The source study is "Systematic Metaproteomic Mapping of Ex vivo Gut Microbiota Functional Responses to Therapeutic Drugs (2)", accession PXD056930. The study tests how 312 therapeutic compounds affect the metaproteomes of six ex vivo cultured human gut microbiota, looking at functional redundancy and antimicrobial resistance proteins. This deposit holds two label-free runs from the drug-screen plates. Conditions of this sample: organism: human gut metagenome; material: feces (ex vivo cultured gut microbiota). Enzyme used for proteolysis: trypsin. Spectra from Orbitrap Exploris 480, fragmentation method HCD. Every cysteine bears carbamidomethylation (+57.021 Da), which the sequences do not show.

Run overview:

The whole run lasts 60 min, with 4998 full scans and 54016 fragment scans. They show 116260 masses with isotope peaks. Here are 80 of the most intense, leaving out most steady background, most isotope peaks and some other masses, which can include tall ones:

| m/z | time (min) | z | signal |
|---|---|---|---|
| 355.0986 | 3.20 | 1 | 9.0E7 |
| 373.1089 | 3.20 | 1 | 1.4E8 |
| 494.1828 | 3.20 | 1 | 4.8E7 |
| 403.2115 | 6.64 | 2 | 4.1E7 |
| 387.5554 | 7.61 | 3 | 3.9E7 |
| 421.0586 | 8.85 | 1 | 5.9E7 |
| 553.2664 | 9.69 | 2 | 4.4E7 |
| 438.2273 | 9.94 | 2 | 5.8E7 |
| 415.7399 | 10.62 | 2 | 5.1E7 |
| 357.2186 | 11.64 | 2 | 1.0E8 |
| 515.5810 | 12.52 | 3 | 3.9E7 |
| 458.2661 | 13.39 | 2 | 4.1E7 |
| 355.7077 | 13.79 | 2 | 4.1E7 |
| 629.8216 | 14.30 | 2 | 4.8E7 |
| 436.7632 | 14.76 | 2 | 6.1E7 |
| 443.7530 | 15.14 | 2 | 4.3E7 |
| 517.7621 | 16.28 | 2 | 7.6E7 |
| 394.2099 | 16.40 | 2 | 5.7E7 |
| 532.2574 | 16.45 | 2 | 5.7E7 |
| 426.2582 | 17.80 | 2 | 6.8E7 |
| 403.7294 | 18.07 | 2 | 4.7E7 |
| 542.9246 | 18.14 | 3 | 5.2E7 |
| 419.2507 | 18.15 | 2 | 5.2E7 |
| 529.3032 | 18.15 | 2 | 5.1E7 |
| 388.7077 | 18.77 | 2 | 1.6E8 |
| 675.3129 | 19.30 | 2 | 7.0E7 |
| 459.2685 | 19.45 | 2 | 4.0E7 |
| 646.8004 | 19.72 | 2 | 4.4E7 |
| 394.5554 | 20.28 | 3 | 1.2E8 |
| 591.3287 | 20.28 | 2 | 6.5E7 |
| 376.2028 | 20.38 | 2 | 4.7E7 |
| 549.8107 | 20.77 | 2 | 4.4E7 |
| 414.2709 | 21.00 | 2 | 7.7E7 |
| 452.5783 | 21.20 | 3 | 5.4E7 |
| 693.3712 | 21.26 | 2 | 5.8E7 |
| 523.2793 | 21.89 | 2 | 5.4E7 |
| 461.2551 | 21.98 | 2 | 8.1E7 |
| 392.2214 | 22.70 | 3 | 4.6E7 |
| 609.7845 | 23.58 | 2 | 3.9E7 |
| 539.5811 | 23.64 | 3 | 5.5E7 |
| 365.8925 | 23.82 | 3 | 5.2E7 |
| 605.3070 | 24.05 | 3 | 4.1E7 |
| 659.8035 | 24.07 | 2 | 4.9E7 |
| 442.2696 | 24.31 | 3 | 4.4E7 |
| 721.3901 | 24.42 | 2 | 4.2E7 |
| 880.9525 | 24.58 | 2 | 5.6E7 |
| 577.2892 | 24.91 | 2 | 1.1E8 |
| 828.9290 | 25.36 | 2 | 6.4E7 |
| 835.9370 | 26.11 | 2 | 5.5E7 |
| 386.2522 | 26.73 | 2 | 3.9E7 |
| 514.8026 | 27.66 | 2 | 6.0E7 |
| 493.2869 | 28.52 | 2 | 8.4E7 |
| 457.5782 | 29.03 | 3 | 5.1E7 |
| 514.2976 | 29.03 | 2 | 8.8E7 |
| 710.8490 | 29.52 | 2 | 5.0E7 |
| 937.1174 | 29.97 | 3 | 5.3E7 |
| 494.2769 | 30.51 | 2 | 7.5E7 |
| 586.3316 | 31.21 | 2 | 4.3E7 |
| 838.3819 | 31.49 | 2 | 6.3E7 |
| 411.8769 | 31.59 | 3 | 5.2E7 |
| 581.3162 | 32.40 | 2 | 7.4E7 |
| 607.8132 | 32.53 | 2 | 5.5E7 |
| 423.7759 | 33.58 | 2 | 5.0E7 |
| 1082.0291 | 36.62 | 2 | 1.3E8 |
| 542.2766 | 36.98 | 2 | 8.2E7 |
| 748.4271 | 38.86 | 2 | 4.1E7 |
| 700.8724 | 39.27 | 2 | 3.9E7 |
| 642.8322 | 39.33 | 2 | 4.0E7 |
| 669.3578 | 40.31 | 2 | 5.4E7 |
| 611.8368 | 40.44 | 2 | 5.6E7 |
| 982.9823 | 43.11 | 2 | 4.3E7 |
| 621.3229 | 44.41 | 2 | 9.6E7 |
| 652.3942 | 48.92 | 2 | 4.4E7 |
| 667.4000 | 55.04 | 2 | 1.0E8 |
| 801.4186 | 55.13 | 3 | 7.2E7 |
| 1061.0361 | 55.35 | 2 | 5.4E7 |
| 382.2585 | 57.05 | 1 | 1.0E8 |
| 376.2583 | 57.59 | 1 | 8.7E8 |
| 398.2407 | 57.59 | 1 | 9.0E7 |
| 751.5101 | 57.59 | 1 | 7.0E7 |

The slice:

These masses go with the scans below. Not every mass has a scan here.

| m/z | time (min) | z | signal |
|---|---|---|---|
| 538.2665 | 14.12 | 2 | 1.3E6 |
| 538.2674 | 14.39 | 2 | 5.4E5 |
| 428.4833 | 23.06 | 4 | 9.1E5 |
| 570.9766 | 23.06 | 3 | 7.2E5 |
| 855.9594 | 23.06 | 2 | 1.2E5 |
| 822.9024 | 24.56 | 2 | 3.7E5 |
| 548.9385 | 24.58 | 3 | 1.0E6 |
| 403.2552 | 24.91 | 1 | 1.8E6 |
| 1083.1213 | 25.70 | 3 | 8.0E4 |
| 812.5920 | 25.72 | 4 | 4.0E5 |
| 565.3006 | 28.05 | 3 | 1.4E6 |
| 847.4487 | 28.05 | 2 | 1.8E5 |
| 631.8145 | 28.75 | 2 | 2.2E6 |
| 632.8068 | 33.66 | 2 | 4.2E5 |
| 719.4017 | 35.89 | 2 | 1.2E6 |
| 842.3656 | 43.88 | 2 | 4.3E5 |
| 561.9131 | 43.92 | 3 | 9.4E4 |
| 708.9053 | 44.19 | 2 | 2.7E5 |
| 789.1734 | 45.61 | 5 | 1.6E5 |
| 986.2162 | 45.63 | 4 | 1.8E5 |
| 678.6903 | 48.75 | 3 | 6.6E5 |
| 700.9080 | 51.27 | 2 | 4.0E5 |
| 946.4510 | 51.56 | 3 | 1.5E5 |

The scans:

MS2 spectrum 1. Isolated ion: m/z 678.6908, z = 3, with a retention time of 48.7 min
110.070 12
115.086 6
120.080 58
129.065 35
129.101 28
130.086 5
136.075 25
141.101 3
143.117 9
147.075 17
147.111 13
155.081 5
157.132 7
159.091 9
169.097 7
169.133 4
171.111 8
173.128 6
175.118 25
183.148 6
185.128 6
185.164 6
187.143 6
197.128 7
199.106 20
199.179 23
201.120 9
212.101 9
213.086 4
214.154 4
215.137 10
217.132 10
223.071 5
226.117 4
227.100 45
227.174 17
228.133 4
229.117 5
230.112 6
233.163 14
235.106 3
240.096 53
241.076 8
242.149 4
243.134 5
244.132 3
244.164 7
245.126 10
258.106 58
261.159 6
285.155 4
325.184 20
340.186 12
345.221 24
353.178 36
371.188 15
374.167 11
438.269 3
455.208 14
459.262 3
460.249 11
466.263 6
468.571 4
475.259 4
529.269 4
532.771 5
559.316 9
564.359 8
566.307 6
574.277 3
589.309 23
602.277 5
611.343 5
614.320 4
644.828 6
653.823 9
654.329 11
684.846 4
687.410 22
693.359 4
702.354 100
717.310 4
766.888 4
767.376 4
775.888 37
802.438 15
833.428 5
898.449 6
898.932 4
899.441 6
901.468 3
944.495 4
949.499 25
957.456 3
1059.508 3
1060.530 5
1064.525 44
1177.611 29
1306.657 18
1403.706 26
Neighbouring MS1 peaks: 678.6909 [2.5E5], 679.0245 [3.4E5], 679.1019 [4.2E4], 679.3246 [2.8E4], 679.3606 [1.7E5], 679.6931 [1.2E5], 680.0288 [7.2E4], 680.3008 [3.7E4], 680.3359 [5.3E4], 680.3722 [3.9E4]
Proposed sequence: EQIIFPEIDFDKVDAVR
Reliability: 99%
Other contenders: none
Peak assignments: y1 (175.118), y3 (345.221), y4 (460.249), y5 (559.316), y6 (687.410), y7 (802.438), y8 (949.499), y8(2+) (475.259), y9 (1064.525), y9(2+) (532.771), y10 (1177.611), y10(2+) (589.309), y11 (1306.657), y11(2+) (653.823), y12 (1403.706), y12(2+) (702.354), y13(2+) (775.888), b2 (258.106), b3 (371.188), y11-H2O(2+) (644.828), y12-H2O(2+) (693.359), y13-H2O(2+) (766.888), y13-NH3(2+) (767.376), y16-NH3(2+) (944.495), b2-H2O (240.096), b2-NH3 (241.076), b3-H2O (353.178), b4-H2O (466.263), b5-NH3 (614.320), a2 (230.112), int AV-CO (143.117), int AV (171.111), int PE-CO (199.106), int II-CO (199.179), int ID-CO (201.120), int QI-CO (214.154), int EI-CO (215.137), int FP-CO (217.132), int PE (227.100), int II (227.174), int ID (229.117), int IF-CO (233.163), int QI (242.149), int EI (243.134), int FP (245.126), int IF (261.159), int PEI (340.186), int FPE (374.167), int PEID (455.208), int PEIDF (602.277), F immonium (120.080), y11(2+) isotope (654.329)

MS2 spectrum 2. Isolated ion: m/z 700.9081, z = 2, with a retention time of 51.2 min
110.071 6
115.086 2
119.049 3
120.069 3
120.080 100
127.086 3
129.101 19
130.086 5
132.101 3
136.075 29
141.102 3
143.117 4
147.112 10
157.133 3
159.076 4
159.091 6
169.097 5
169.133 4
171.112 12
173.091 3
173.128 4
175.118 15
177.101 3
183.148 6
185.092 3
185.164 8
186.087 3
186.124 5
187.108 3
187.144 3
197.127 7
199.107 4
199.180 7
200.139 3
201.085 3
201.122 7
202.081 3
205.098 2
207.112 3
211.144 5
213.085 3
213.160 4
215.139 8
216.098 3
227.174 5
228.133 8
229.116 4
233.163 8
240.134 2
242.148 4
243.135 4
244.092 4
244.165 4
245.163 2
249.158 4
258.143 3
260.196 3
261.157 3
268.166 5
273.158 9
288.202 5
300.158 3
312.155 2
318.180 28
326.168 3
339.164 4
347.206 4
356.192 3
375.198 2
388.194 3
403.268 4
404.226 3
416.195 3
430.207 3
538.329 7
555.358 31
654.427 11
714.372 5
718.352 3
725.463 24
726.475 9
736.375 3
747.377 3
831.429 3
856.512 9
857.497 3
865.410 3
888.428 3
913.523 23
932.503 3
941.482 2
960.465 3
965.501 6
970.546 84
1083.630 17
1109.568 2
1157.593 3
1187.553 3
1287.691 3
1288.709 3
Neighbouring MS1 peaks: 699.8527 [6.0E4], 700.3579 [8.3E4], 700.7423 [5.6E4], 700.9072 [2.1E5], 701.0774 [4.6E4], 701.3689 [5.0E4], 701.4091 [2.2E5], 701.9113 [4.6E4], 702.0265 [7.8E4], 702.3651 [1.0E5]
Proposed sequence: LGFLGGMAVPAVIR
Reliability: 99%
Other contenders: none
Peak assignments: y1 (175.118), y2 (288.202), y5 (555.358), y6 (654.427), y7 (725.463), y8 (856.512), y9 (913.523), y10 (970.546), y11 (1083.630), b2 (171.112), b3 (318.180), b8 (747.377), y5-NH3 (538.329), a2 (143.117), int PA-CO (141.102), int PA (169.097), int VP-CO (169.133), int GF-CO (177.101), int VI-CO (185.164), int VP (197.127), int GF (205.098), int VI (213.160), int LGG (228.133), int FL-CO (233.163), int FL (261.157), int AVP (268.166), int GFLG (375.198), F immonium (120.080)

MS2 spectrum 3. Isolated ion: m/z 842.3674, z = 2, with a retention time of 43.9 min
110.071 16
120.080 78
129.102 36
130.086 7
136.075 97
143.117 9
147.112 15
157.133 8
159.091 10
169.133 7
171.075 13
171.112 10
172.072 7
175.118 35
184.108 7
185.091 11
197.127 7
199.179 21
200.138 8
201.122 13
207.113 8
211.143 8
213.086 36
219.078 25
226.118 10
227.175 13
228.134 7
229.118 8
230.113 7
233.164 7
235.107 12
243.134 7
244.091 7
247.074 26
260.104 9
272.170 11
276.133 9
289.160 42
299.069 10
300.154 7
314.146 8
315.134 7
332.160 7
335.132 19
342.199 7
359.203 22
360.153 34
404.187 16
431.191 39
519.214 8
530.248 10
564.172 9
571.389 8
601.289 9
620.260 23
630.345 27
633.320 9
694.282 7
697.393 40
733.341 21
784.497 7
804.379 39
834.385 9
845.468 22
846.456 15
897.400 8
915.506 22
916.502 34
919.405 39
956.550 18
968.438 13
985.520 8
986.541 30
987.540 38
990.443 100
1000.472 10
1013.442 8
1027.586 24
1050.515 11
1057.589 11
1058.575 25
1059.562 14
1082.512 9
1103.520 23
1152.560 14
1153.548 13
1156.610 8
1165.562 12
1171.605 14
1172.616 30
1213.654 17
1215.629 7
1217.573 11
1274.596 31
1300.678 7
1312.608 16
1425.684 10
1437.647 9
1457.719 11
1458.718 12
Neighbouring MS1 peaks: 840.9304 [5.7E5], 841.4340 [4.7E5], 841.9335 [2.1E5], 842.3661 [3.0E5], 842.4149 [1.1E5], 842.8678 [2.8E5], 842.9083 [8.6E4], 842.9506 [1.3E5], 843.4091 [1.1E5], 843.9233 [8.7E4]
Proposed sequence: DMYGNIADALTDDNR
Reliability: 99%
Other contenders: none
Peak assignments: y1 (175.118), y2 (289.160), y3 (404.187), y4 (519.214), y5 (620.260), y6 (733.341), y7 (804.379), y8 (919.405), y9 (990.443), y10 (1103.520), y11 (1217.573), y12 (1274.596), y13 (1437.647), b2 (247.074), b6 (694.282), b5-NH3 (564.172), a2 (219.078), int IAD (300.154), int YGN (335.132), Y immonium (136.075)

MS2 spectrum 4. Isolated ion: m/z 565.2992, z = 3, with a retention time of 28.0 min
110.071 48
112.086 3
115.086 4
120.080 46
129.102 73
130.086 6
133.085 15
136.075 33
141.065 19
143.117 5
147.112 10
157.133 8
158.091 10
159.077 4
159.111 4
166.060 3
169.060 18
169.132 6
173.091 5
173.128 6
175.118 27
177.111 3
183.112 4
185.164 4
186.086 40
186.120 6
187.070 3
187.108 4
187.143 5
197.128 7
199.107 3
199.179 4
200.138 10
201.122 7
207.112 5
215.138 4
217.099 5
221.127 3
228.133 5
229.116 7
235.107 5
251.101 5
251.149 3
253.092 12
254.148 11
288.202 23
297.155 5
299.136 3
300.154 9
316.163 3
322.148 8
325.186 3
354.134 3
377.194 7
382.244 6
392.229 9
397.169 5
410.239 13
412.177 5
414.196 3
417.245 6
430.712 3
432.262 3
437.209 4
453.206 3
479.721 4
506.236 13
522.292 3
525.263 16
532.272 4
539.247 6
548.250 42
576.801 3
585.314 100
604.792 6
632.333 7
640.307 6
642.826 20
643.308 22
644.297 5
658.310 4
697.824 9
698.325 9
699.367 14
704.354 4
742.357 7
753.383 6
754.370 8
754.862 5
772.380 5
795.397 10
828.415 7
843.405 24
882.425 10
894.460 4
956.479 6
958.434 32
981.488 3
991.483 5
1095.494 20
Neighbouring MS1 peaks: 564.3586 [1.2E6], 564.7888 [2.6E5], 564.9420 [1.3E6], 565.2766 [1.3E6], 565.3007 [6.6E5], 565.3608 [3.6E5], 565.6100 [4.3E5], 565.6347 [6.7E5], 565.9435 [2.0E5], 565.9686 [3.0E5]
Proposed sequence: (pyro)-QGKLDPVIGRDDEIR
Reliability: 99%
Other contenders: none
Peak assignments: y1 (175.118), y2 (288.202), y3 (417.245), y4 (532.272), y7(2+) (430.712), y10(2+) (585.314), y11(2+) (642.826), y12(2+) (699.367), b2 (169.060), b3 (297.155), b4 (410.239), b5 (525.263), y1-NH3 (158.091), y8-NH3 (956.479), y10-NH3(2+) (576.801), b4-H2O (392.229), b7-NH3 (704.354), a2 (141.065), a4 (382.244), R-NH3 immonium (112.086)

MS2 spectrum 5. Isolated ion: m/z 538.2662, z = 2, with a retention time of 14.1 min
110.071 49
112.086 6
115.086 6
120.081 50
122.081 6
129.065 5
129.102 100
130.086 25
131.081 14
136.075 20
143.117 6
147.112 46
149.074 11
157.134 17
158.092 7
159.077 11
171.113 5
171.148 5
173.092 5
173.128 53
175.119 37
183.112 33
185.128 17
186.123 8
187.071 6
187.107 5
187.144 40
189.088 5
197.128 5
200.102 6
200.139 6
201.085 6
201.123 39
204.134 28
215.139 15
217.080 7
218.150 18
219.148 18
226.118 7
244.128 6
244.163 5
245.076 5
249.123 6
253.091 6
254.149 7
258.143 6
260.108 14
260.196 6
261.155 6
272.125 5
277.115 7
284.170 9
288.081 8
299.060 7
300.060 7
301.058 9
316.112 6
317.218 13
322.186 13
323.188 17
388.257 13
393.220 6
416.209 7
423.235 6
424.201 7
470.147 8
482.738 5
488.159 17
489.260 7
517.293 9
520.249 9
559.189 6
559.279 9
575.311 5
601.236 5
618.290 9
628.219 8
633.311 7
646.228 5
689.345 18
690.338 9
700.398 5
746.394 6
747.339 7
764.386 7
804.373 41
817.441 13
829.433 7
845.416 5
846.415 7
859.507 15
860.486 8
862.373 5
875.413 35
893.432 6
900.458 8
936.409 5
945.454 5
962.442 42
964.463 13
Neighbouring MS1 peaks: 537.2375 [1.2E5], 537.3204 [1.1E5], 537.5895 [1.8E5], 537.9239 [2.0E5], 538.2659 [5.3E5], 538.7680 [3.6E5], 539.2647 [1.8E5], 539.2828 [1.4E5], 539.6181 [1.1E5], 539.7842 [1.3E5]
Proposed sequence: ISAN(deam)GDEAIGK
Reliability: 98%
Other contenders: none
Peak assignments: y1 (147.112), y2 (204.134), y3 (317.218), y4 (388.257), y5 (517.293), y7 (689.345), y8 (804.373), y9 (875.413), y10 (962.442), b2 (201.123), y1-H2O (129.102), y1-NH3 (130.086), y2-H2O (186.123), y2-NH3 (187.107), b2-H2O (183.112), b3-H2O (254.149), a2 (173.128), a3 (244.163), int N(deam)GD (288.081), int DEA (316.112)

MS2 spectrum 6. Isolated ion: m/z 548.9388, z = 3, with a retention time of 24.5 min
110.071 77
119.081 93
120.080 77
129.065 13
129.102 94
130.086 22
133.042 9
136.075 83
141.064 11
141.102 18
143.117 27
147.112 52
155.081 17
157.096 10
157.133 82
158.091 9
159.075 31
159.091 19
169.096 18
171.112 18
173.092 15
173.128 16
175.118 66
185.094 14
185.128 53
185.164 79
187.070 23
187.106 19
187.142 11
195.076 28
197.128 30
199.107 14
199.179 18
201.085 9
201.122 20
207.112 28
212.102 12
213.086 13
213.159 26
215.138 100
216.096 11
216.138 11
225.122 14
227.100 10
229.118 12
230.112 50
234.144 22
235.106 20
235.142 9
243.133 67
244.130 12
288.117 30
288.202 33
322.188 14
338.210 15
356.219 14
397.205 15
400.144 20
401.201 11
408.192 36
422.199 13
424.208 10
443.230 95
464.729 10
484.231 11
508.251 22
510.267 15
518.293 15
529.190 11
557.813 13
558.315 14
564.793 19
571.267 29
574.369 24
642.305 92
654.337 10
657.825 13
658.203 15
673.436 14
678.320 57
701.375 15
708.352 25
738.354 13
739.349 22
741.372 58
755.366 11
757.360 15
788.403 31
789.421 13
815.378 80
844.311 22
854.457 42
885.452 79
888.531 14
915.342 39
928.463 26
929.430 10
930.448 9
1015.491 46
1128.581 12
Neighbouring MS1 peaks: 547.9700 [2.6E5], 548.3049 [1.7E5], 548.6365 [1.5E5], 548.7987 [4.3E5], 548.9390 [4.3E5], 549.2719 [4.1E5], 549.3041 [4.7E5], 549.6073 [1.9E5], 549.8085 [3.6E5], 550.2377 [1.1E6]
Proposed sequence: TQTGELSIHCTELR
Reliability: 99%
Other contenders: none
Peak assignments: y1 (175.118), y2 (288.202), y4 (518.293), y5 (678.320), y6 (815.378), y6(2+) (408.192), y7 (928.463), y8 (1015.491), y8(2+) (508.251), y9 (1128.581), y9(2+) (564.793), y11(2+) (657.825), y12(2+) (708.352), b2 (230.112), y1-NH3 (158.091), b2-H2O (212.102), b2-NH3 (213.086), int TGE (288.117), int TGEL (401.201), H immonium (110.071), C(cam) immonium (133.042)

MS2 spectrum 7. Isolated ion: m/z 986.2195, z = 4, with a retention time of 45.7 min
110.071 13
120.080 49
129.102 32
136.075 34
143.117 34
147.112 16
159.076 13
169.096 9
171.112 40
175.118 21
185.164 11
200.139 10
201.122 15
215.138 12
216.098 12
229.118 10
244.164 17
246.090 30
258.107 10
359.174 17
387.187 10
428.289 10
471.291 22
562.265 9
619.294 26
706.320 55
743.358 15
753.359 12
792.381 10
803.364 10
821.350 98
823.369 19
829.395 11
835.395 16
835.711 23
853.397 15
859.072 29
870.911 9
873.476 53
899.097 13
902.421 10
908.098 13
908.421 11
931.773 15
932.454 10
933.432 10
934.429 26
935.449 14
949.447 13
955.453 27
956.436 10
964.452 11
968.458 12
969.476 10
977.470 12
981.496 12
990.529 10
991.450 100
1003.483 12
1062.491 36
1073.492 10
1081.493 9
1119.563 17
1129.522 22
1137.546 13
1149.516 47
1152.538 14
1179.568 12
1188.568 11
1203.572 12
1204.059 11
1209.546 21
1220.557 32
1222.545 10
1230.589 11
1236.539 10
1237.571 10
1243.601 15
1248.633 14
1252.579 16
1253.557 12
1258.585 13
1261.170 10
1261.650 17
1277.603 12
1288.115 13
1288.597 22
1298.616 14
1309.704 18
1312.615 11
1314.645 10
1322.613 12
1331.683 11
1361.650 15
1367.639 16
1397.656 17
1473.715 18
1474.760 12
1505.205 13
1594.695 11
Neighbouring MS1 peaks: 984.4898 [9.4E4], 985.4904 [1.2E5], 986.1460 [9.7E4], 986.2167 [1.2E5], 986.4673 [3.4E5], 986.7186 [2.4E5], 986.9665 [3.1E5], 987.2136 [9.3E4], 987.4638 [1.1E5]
Proposed sequence: VATDINEHVDDINKACDLHLTEAFASAGLDSGSNWR
Reliability: 99%
Other contenders: none
Peak assignments: y1 (175.118), y4 (562.265), y5 (619.294), y6 (706.320), y7 (821.350), y8 (934.429), y9 (991.450), y10 (1062.491), y11 (1149.516), y12 (1220.557), y13 (1367.639), b2 (171.112), b4 (387.187), b7 (743.358), b11 (1209.546), b12 (1322.613), b20(2+) (1137.546), b21(3+) (792.381), b22(2+) (1252.579), b22(3+) (835.395), b23(2+) (1288.115), b23(3+) (859.072), b24(2+) (1361.650), b24(3+) (908.098), b25(3+) (931.773), b28(3+) (1003.483), b21-NH3(2+) (1179.568), b22-H2O(2+) (1243.601), a2 (143.117), a3 (244.164), int AS (159.076), int KA (200.139), int DI-CO (201.122), int LT (215.138), int SAG (216.098), int DI (229.118), H immonium (110.071), F immonium (120.080)

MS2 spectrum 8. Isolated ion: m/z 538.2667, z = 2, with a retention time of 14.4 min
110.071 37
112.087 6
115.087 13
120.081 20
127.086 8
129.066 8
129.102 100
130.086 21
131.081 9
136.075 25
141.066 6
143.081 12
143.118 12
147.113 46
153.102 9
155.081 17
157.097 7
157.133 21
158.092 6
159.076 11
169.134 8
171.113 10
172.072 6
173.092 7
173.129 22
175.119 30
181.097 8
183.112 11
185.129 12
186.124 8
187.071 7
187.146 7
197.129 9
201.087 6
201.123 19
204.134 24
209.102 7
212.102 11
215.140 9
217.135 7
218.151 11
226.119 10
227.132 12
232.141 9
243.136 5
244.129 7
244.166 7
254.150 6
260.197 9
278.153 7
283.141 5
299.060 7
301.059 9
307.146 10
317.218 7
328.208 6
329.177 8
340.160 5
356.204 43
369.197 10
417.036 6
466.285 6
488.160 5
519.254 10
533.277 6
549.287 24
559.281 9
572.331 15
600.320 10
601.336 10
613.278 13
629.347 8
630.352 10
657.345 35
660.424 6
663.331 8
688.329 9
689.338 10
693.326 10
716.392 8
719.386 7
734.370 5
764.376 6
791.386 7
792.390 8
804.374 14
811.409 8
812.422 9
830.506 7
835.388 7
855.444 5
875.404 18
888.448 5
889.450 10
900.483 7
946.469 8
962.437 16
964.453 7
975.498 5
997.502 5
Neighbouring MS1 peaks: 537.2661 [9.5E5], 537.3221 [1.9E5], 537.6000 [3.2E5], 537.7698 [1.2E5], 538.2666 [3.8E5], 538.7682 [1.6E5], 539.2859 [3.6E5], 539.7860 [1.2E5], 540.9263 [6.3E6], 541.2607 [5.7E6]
The same precursor as scan 5 and at about the same time. Recurring here: scan 5's b2, y1, y2, y3, y7, y8, y9 and y10.
Proposed sequence: ISAN(deam)GDEAIGK
Reliability: 98%
Other contenders: none
Peak assignments: y1 (147.113), y2 (204.134), y3 (317.218), y7 (689.338), y8 (804.374), y9 (875.404), y10 (962.437), b2 (201.123), y1-H2O (129.102), y1-NH3 (130.086), y2-H2O (186.124), b2-H2O (183.112), b3-H2O (254.150), a2 (173.129), a3 (244.166)

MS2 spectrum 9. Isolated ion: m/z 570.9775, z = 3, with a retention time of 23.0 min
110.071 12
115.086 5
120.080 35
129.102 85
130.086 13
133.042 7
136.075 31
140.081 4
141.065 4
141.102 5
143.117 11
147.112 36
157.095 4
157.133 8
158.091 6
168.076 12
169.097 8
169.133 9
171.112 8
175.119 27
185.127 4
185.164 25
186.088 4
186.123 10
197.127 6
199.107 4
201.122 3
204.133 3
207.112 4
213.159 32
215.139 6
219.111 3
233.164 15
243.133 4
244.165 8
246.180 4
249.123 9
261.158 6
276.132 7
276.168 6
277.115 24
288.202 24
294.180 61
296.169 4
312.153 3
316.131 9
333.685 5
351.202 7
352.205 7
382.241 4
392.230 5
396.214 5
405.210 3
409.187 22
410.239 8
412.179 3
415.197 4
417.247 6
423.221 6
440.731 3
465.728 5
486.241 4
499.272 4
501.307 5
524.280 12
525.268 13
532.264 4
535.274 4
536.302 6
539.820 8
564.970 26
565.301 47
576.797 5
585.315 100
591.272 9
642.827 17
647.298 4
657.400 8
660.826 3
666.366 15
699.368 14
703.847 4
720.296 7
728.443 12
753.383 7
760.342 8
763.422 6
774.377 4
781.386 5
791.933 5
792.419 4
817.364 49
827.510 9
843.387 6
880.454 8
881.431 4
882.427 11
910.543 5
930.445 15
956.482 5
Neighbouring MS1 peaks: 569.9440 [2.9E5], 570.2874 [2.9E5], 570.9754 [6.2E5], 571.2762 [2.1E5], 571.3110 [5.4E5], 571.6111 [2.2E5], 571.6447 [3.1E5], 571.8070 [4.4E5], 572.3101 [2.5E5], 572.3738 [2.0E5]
Relative to scan 4, this peptide measures about 17.03 Da heavier. The peaks in common include scan 4's y1, y2, y3, y4, y10(2+), y11(2+) and y12(2+).
Proposed sequence: QGKLDPVIGRDDEIR
Reliability: 99%
Other contenders: none
Peak assignments: y1 (175.119), y2 (288.202), y3 (417.247), y4 (532.264), y5 (647.298), y10(2+) (585.315), y11(2+) (642.827), y12(2+) (699.368), y13(2+) (763.422), y14(2+) (791.933), b2 (186.088), y7-NH3 (843.387), y8-NH3 (956.482), y10-NH3(2+) (576.797), b2-H2O (168.076), b3-H2O (296.169), b4-NH3 (410.239), b5-H2O (524.280), b5-NH3 (525.268), b13-NH3(2+) (703.847), a2 (158.091), precursor-H2O(3+) (564.970), precursor-NH3(3+) (565.301), int DPV (312.153)

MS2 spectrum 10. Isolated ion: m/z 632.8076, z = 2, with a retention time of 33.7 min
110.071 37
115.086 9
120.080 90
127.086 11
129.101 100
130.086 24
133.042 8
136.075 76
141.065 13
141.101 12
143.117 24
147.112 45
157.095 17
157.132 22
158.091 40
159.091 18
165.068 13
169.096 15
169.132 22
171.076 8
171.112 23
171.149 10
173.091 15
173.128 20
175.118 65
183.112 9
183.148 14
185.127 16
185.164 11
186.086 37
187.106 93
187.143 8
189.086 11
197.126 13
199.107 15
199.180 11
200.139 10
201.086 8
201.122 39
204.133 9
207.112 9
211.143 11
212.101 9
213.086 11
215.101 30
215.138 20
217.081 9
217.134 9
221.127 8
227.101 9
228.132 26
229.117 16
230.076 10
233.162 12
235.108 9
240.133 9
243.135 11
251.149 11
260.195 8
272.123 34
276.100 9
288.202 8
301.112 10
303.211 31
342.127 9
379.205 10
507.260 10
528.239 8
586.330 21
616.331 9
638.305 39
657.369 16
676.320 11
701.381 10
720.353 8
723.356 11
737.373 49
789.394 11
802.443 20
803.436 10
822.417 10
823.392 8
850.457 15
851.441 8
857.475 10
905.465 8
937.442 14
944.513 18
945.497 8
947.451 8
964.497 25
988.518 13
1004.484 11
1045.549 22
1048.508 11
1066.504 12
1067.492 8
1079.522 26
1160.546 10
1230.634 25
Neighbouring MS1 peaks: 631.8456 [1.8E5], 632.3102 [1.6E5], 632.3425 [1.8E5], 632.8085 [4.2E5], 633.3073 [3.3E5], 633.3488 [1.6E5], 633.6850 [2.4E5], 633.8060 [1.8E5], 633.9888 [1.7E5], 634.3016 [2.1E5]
Proposed sequence: NADNLVMQGFR
Reliability: 99%
Other contenders: none
Peak assignments: y1 (175.118), y3 (379.205), y4 (507.260), y5 (638.305), y6 (737.373), y7 (850.457), y8 (964.497), y9 (1079.522), b2 (186.086), b3 (301.112), b5 (528.239), y6-NH3 (720.353), a2 (158.091), F immonium (120.080)
Probably co-isolated: DVGVAIIGQTSSLAPADKR (3+, m/z 633.35): b2 (215.101), b3 (272.123), y2 (303.211), y5 (586.330), y8 (857.475), y9 (944.513), y12 (1230.634)

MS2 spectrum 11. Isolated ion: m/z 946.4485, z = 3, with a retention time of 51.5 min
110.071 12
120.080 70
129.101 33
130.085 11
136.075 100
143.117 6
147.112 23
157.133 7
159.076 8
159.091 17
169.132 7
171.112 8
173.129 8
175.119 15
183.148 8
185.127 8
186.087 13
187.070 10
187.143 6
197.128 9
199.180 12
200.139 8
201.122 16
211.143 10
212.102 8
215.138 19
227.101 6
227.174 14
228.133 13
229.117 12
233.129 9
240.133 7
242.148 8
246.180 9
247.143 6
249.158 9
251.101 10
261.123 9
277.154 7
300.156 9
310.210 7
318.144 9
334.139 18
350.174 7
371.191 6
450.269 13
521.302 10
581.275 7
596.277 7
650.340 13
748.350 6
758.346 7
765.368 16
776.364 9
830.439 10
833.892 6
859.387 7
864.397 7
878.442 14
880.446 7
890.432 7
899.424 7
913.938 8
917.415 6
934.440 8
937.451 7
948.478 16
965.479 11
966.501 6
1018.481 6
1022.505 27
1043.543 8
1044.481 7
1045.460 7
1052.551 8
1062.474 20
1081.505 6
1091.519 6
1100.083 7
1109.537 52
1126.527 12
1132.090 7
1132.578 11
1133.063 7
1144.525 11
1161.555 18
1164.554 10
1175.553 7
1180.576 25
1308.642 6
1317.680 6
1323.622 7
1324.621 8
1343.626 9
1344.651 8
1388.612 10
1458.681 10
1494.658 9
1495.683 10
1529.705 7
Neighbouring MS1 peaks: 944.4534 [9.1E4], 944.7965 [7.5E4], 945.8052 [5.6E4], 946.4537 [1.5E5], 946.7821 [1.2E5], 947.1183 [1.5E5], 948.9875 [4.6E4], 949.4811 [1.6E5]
Proposed sequence: EGLAQNYTGQVFADYASGSLDEAGFVK
Reliability: 99%
Other contenders: none
Peak assignments: y1 (147.112), y2 (246.180), y3(2+) (197.128), y4 (450.269), y5 (521.302), y6 (650.340), y7 (765.368), y8 (878.442), y9 (965.479), y10 (1022.505), y11 (1109.537), y12 (1180.576), y13 (1343.626), y14 (1458.681), y15 (1529.705), b2 (187.070), b3 (300.156), b4 (371.191), b7 (776.364), b9 (934.440), b10 (1062.474), b11 (1161.555), b12 (1308.642), b14 (1494.658), y1-H2O (129.101), y1-NH3 (130.085), y7-NH3 (748.350), y9-NH3 (948.478), y11-H2O (1091.519), b6-NH3 (596.277), b7-H2O (758.346), b8-H2O (859.387), b9-NH3 (917.415), b10-H2O (1044.481), b10-NH3 (1045.460), b11-NH3 (1144.525), a2 (159.076), int GL-CO (143.117), int LA-CO (157.133), int GL (171.112), int SL-CO (173.129), int LA (185.127), int GQ (186.087), int QV-CO (200.139), int SL (201.122), int QV (228.133), int LD (229.117), int GLA (242.148), int VF (247.143), int FAD (334.139), F immonium (120.080), Y immonium (136.075)

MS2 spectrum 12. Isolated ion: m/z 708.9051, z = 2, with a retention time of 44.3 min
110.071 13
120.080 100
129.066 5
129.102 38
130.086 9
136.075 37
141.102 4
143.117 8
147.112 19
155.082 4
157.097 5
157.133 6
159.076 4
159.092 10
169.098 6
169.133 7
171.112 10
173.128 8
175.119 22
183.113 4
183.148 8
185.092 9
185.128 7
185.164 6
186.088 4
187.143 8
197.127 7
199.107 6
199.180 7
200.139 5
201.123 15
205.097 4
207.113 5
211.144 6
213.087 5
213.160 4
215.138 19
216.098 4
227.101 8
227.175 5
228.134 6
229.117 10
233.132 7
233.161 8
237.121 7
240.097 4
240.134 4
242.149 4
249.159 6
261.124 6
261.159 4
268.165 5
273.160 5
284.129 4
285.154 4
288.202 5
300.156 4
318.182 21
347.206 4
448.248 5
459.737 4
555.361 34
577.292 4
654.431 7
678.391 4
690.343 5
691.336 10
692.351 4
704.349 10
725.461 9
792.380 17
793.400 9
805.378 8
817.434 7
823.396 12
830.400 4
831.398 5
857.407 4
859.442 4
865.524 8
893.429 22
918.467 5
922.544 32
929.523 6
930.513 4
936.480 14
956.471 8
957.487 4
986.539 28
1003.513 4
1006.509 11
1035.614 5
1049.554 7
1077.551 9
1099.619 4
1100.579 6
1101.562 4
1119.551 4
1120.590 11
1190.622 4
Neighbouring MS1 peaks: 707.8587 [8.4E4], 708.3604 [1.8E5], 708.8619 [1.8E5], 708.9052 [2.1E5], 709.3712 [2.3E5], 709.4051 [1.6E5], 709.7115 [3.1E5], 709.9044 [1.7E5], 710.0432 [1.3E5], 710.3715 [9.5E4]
Relative to scan 2, this peptide measures about 15.99 Da heavier. Recurring here: that scan's b2, b3, y1, y2, y5, y6 and y7. Moved by the same mass: scan 2's y9 to 929.523, y10 to 986.539, y11 to 1099.619.
Proposed sequence: LGFLGGM(ox)AVPAVIR
Reliability: 99%
Other contenders: none
Peak assignments: y1 (175.119), y2 (288.202), y5 (555.361), y6 (654.431), y7 (725.461), y9 (929.523), y10 (986.539), y11 (1099.619), b2 (171.112), b3 (318.182), b7 (692.351), y9-CH4SO (865.524), y10-CH4SO (922.544), a2 (143.117), int LGG (228.134), int AVP (268.165), F immonium (120.080)
Probably co-isolated: KYFPDATILALTTNETTAR (3+, m/z 709.37): y3 (347.206), y4 (448.248), y5 (577.292), y6 (691.336), y7 (792.380), b7 (823.396), y8 (893.429), b8 (936.480), y9 (1006.509), y10 (1077.551)

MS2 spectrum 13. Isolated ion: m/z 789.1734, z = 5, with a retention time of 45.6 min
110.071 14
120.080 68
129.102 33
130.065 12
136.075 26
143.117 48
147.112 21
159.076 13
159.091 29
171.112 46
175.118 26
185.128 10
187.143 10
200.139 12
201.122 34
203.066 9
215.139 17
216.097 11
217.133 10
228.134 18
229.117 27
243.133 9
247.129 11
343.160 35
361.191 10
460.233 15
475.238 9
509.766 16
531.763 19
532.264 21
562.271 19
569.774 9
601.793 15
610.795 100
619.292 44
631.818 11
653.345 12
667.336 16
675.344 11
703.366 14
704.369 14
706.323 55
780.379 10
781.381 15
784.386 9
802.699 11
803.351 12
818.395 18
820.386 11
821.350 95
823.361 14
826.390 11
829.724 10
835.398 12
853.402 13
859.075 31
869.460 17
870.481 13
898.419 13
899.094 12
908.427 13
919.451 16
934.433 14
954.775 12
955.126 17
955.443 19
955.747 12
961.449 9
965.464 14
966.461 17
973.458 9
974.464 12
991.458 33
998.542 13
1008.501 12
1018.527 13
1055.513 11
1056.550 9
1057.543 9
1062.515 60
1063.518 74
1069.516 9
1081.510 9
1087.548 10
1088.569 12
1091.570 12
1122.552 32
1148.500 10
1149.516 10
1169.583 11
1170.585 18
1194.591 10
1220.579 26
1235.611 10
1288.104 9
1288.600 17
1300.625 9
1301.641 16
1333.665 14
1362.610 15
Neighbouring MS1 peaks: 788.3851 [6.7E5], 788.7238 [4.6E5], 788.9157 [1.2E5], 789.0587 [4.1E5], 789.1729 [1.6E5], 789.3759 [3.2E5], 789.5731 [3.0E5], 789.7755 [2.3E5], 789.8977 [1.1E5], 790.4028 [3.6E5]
Same neutral mass as scan 7, at another charge and at about the same time. Recurring here: that scan's y4, y5, y6, y7, y8, y9, y11 and y12.
Proposed sequence: VATDINEHVDDINKACDLHLTEAFASAGLDSGSNWR
Reliability: 90%
Other contenders: none
Peak assignments: y1 (175.118), y2 (361.191), y3 (475.238), y4 (562.271), y5 (619.292), y6 (706.323), y7 (821.350), y8 (934.433), y9 (991.458), y11 (1149.516), y12 (1220.579), b2 (171.112), b15(2+) (818.395), b16(2+) (898.419), b22(3+) (835.398), b23(2+) (1288.104), b23(3+) (859.075), y7-H2O (803.351), y9-H2O (973.458), a2 (143.117), int AS (159.076), int LT-CO (187.143), int KA (200.139), int DI-CO (201.122), int DS (203.066), int LT (215.139), int SAG (216.097), int IN (228.134), int DI (229.117), int DIN (343.160), H immonium (110.071), F immonium (120.080), W immonium (159.091), b23(2+) isotope (1288.600)
Probably co-isolated: KVVEVAGADWNMPFDGATLADR (3+, m/z 788.06): y7 (703.366), y9 (965.464), y10 (1062.515), b12 (1300.625)

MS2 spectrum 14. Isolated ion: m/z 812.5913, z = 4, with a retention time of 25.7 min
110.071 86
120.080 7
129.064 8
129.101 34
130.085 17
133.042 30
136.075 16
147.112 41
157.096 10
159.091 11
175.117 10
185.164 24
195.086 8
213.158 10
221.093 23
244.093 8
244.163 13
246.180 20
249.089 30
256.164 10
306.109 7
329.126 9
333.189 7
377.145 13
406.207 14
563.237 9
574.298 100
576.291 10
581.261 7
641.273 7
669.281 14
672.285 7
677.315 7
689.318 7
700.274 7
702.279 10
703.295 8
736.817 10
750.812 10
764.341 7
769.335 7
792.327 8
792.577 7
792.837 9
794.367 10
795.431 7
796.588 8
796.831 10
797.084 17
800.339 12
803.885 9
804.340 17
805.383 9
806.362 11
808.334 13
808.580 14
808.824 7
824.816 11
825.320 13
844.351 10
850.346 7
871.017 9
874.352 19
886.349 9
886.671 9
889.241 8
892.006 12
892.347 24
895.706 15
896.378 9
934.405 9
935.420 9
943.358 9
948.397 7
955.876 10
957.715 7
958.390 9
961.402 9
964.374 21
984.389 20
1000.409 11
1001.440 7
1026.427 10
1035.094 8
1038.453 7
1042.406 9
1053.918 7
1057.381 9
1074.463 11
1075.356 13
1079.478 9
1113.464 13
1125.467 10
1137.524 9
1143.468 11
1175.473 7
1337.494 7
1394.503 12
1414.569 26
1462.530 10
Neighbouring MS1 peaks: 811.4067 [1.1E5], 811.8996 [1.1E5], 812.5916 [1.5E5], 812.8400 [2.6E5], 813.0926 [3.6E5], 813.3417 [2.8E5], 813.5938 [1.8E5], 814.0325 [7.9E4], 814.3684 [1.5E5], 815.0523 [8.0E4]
Proposed sequence: M(ox)TGAWHQDVTHGYVSVSCNHCDDPACVK
Reliability: 99%
Other contenders: none
Peak assignments: y1 (147.112), y2 (246.180), y3 (406.207), y5 (574.298), y6 (689.318), y7 (804.340), y8 (964.374), y12 (1462.530), y14(2+) (824.816), y15(2+) (874.352), y16(2+) (955.876), y17(2+) (984.389), y18(3+) (702.279), y23(3+) (895.706), y24(3+) (957.715), y26(3+) (1000.409), b2 (249.089), b3 (306.109), b4 (377.145), b6 (700.274), b8 (943.358), b10 (1143.468), b12(2+) (669.281), b13(2+) (750.812), b14(2+) (800.339), b23(2+) (1337.494), b23(3+) (892.006), y1-H2O (129.101), y1-NH3 (130.085), y6-NH3 (672.285), b7-CH4SO (764.341), b10-CH4SO (1079.478), b10-H2O (1125.467), b10-H2O(2+) (563.237), a2 (221.093), precursor-NH3(4+) (808.334), int GA (129.064), int HG (195.086), int PAC (329.126), H immonium (110.071), C(cam) immonium (133.042), Y immonium (136.075), W immonium (159.091), precursor-NH3(4+) isotope (808.580), precursor-NH3(4+) 2nd isotope (808.824), y14(2+) isotope (825.320), b23(3+) isotope (892.347)

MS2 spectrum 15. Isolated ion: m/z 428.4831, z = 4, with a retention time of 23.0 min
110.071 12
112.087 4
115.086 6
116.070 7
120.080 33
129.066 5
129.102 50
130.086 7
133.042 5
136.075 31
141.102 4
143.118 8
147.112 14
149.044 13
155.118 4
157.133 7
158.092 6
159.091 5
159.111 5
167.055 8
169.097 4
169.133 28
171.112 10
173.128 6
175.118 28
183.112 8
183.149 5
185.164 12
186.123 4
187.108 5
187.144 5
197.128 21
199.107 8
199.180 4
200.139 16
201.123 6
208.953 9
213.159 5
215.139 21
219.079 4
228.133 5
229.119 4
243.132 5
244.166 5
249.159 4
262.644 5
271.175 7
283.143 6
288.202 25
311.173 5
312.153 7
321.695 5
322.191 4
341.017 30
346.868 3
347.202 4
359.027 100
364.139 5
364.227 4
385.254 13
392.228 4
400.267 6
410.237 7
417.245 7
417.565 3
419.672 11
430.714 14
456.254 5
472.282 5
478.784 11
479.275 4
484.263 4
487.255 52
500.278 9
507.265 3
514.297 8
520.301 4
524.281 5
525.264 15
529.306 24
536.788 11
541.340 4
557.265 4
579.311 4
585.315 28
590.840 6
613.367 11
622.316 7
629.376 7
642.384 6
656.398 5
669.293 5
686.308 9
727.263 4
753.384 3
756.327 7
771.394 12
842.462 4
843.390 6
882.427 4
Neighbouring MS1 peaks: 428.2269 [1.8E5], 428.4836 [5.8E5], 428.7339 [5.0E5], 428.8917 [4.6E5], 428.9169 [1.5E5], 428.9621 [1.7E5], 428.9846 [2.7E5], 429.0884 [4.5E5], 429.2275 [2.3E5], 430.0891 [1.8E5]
The same neutral mass as scan 9, at another charge and at about the same time. The peaks in common include scan 9's y1, y2, y3 and y10(2+).
Proposed sequence: QGKLDPVIGRDDEIR
Reliability: 99%
Other contenders: none
Peak assignments: y1 (175.118), y2 (288.202), y3 (417.245), y7(2+) (430.714), y8(2+) (487.255), y9(2+) (536.788), y10(2+) (585.315), y2-NH3 (271.175), y7-NH3 (843.390), b4-NH3 (410.237), b5-H2O (524.281), b5-NH3 (525.264), b5-H2O(2+) (262.644), b6-NH3 (622.316), b6-H2O(2+) (311.173), a2 (158.092), int DPV (312.153), R-NH3 immonium (112.087)

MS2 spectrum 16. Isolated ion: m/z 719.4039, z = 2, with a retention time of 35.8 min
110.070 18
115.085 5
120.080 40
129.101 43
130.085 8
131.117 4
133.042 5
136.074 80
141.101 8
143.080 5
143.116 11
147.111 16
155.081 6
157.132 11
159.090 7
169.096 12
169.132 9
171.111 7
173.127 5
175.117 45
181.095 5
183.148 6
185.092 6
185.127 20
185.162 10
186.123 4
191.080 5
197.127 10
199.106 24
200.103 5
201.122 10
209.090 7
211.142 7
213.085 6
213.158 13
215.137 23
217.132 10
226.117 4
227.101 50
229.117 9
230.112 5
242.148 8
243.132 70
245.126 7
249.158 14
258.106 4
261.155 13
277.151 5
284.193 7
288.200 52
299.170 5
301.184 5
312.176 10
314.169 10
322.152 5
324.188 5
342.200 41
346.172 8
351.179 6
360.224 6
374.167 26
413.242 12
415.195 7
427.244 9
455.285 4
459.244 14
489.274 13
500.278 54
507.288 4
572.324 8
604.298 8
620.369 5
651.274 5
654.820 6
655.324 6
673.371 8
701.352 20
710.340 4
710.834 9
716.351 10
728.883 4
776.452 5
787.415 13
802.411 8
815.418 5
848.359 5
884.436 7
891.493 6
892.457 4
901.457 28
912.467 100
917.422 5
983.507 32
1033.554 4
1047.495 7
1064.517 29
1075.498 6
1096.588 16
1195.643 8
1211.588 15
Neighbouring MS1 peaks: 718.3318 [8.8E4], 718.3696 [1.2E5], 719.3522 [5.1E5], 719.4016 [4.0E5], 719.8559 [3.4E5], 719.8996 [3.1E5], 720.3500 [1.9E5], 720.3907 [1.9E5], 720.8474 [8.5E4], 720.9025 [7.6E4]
Proposed sequence: IEVLAPVTDPDIR
Reliability: 99%
Other contenders: none
Peak assignments: y1 (175.117), y2 (288.200), y4 (500.278), y6 (716.351), y7 (815.418), y8 (912.467), y9 (983.507), y10 (1096.588), b2 (243.132), b3 (342.200), b4 (455.285), b3-H2O (324.188), a2 (215.137), int VLA (284.193)

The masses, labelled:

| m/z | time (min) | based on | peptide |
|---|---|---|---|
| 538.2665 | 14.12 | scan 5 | ISAN(deam)GDEAIGK |
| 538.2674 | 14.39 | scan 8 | ISAN(deam)GDEAIGK |
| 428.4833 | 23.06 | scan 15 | QGKLDPVIGRDDEIR |
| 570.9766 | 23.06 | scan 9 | QGKLDPVIGRDDEIR |
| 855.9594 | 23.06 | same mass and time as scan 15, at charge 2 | QGKLDPVIGRDDEIR |
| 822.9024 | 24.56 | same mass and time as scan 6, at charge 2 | TQTGELSIHCTELR |
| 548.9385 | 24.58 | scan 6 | TQTGELSIHCTELR |
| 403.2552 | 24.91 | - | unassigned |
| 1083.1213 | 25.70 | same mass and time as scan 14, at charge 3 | M(ox)TGAWHQDVTHGYVSVSCNHCDDPACVK |
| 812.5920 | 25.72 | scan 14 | M(ox)TGAWHQDVTHGYVSVSCNHCDDPACVK |
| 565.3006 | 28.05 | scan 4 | (pyro)-QGKLDPVIGRDDEIR |
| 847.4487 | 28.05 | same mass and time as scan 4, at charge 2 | (pyro)-QGKLDPVIGRDDEIR |
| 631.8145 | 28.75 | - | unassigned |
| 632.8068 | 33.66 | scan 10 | NADNLVMQGFR |
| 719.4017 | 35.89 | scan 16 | IEVLAPVTDPDIR |
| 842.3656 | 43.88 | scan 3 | DMYGNIADALTDDNR |
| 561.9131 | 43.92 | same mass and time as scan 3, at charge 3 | DMYGNIADALTDDNR |
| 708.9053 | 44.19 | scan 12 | LGFLGGM(ox)AVPAVIR |
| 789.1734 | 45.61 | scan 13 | VATDINEHVDDINKACDLHLTEAFASAGLDSGSNWR |
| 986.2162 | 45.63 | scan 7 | VATDINEHVDDINKACDLHLTEAFASAGLDSGSNWR |
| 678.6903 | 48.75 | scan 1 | EQIIFPEIDFDKVDAVR |
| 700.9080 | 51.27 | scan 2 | LGFLGGMAVPAVIR |
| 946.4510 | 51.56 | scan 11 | EGLAQNYTGQVFADYASGSLDEAGFVK |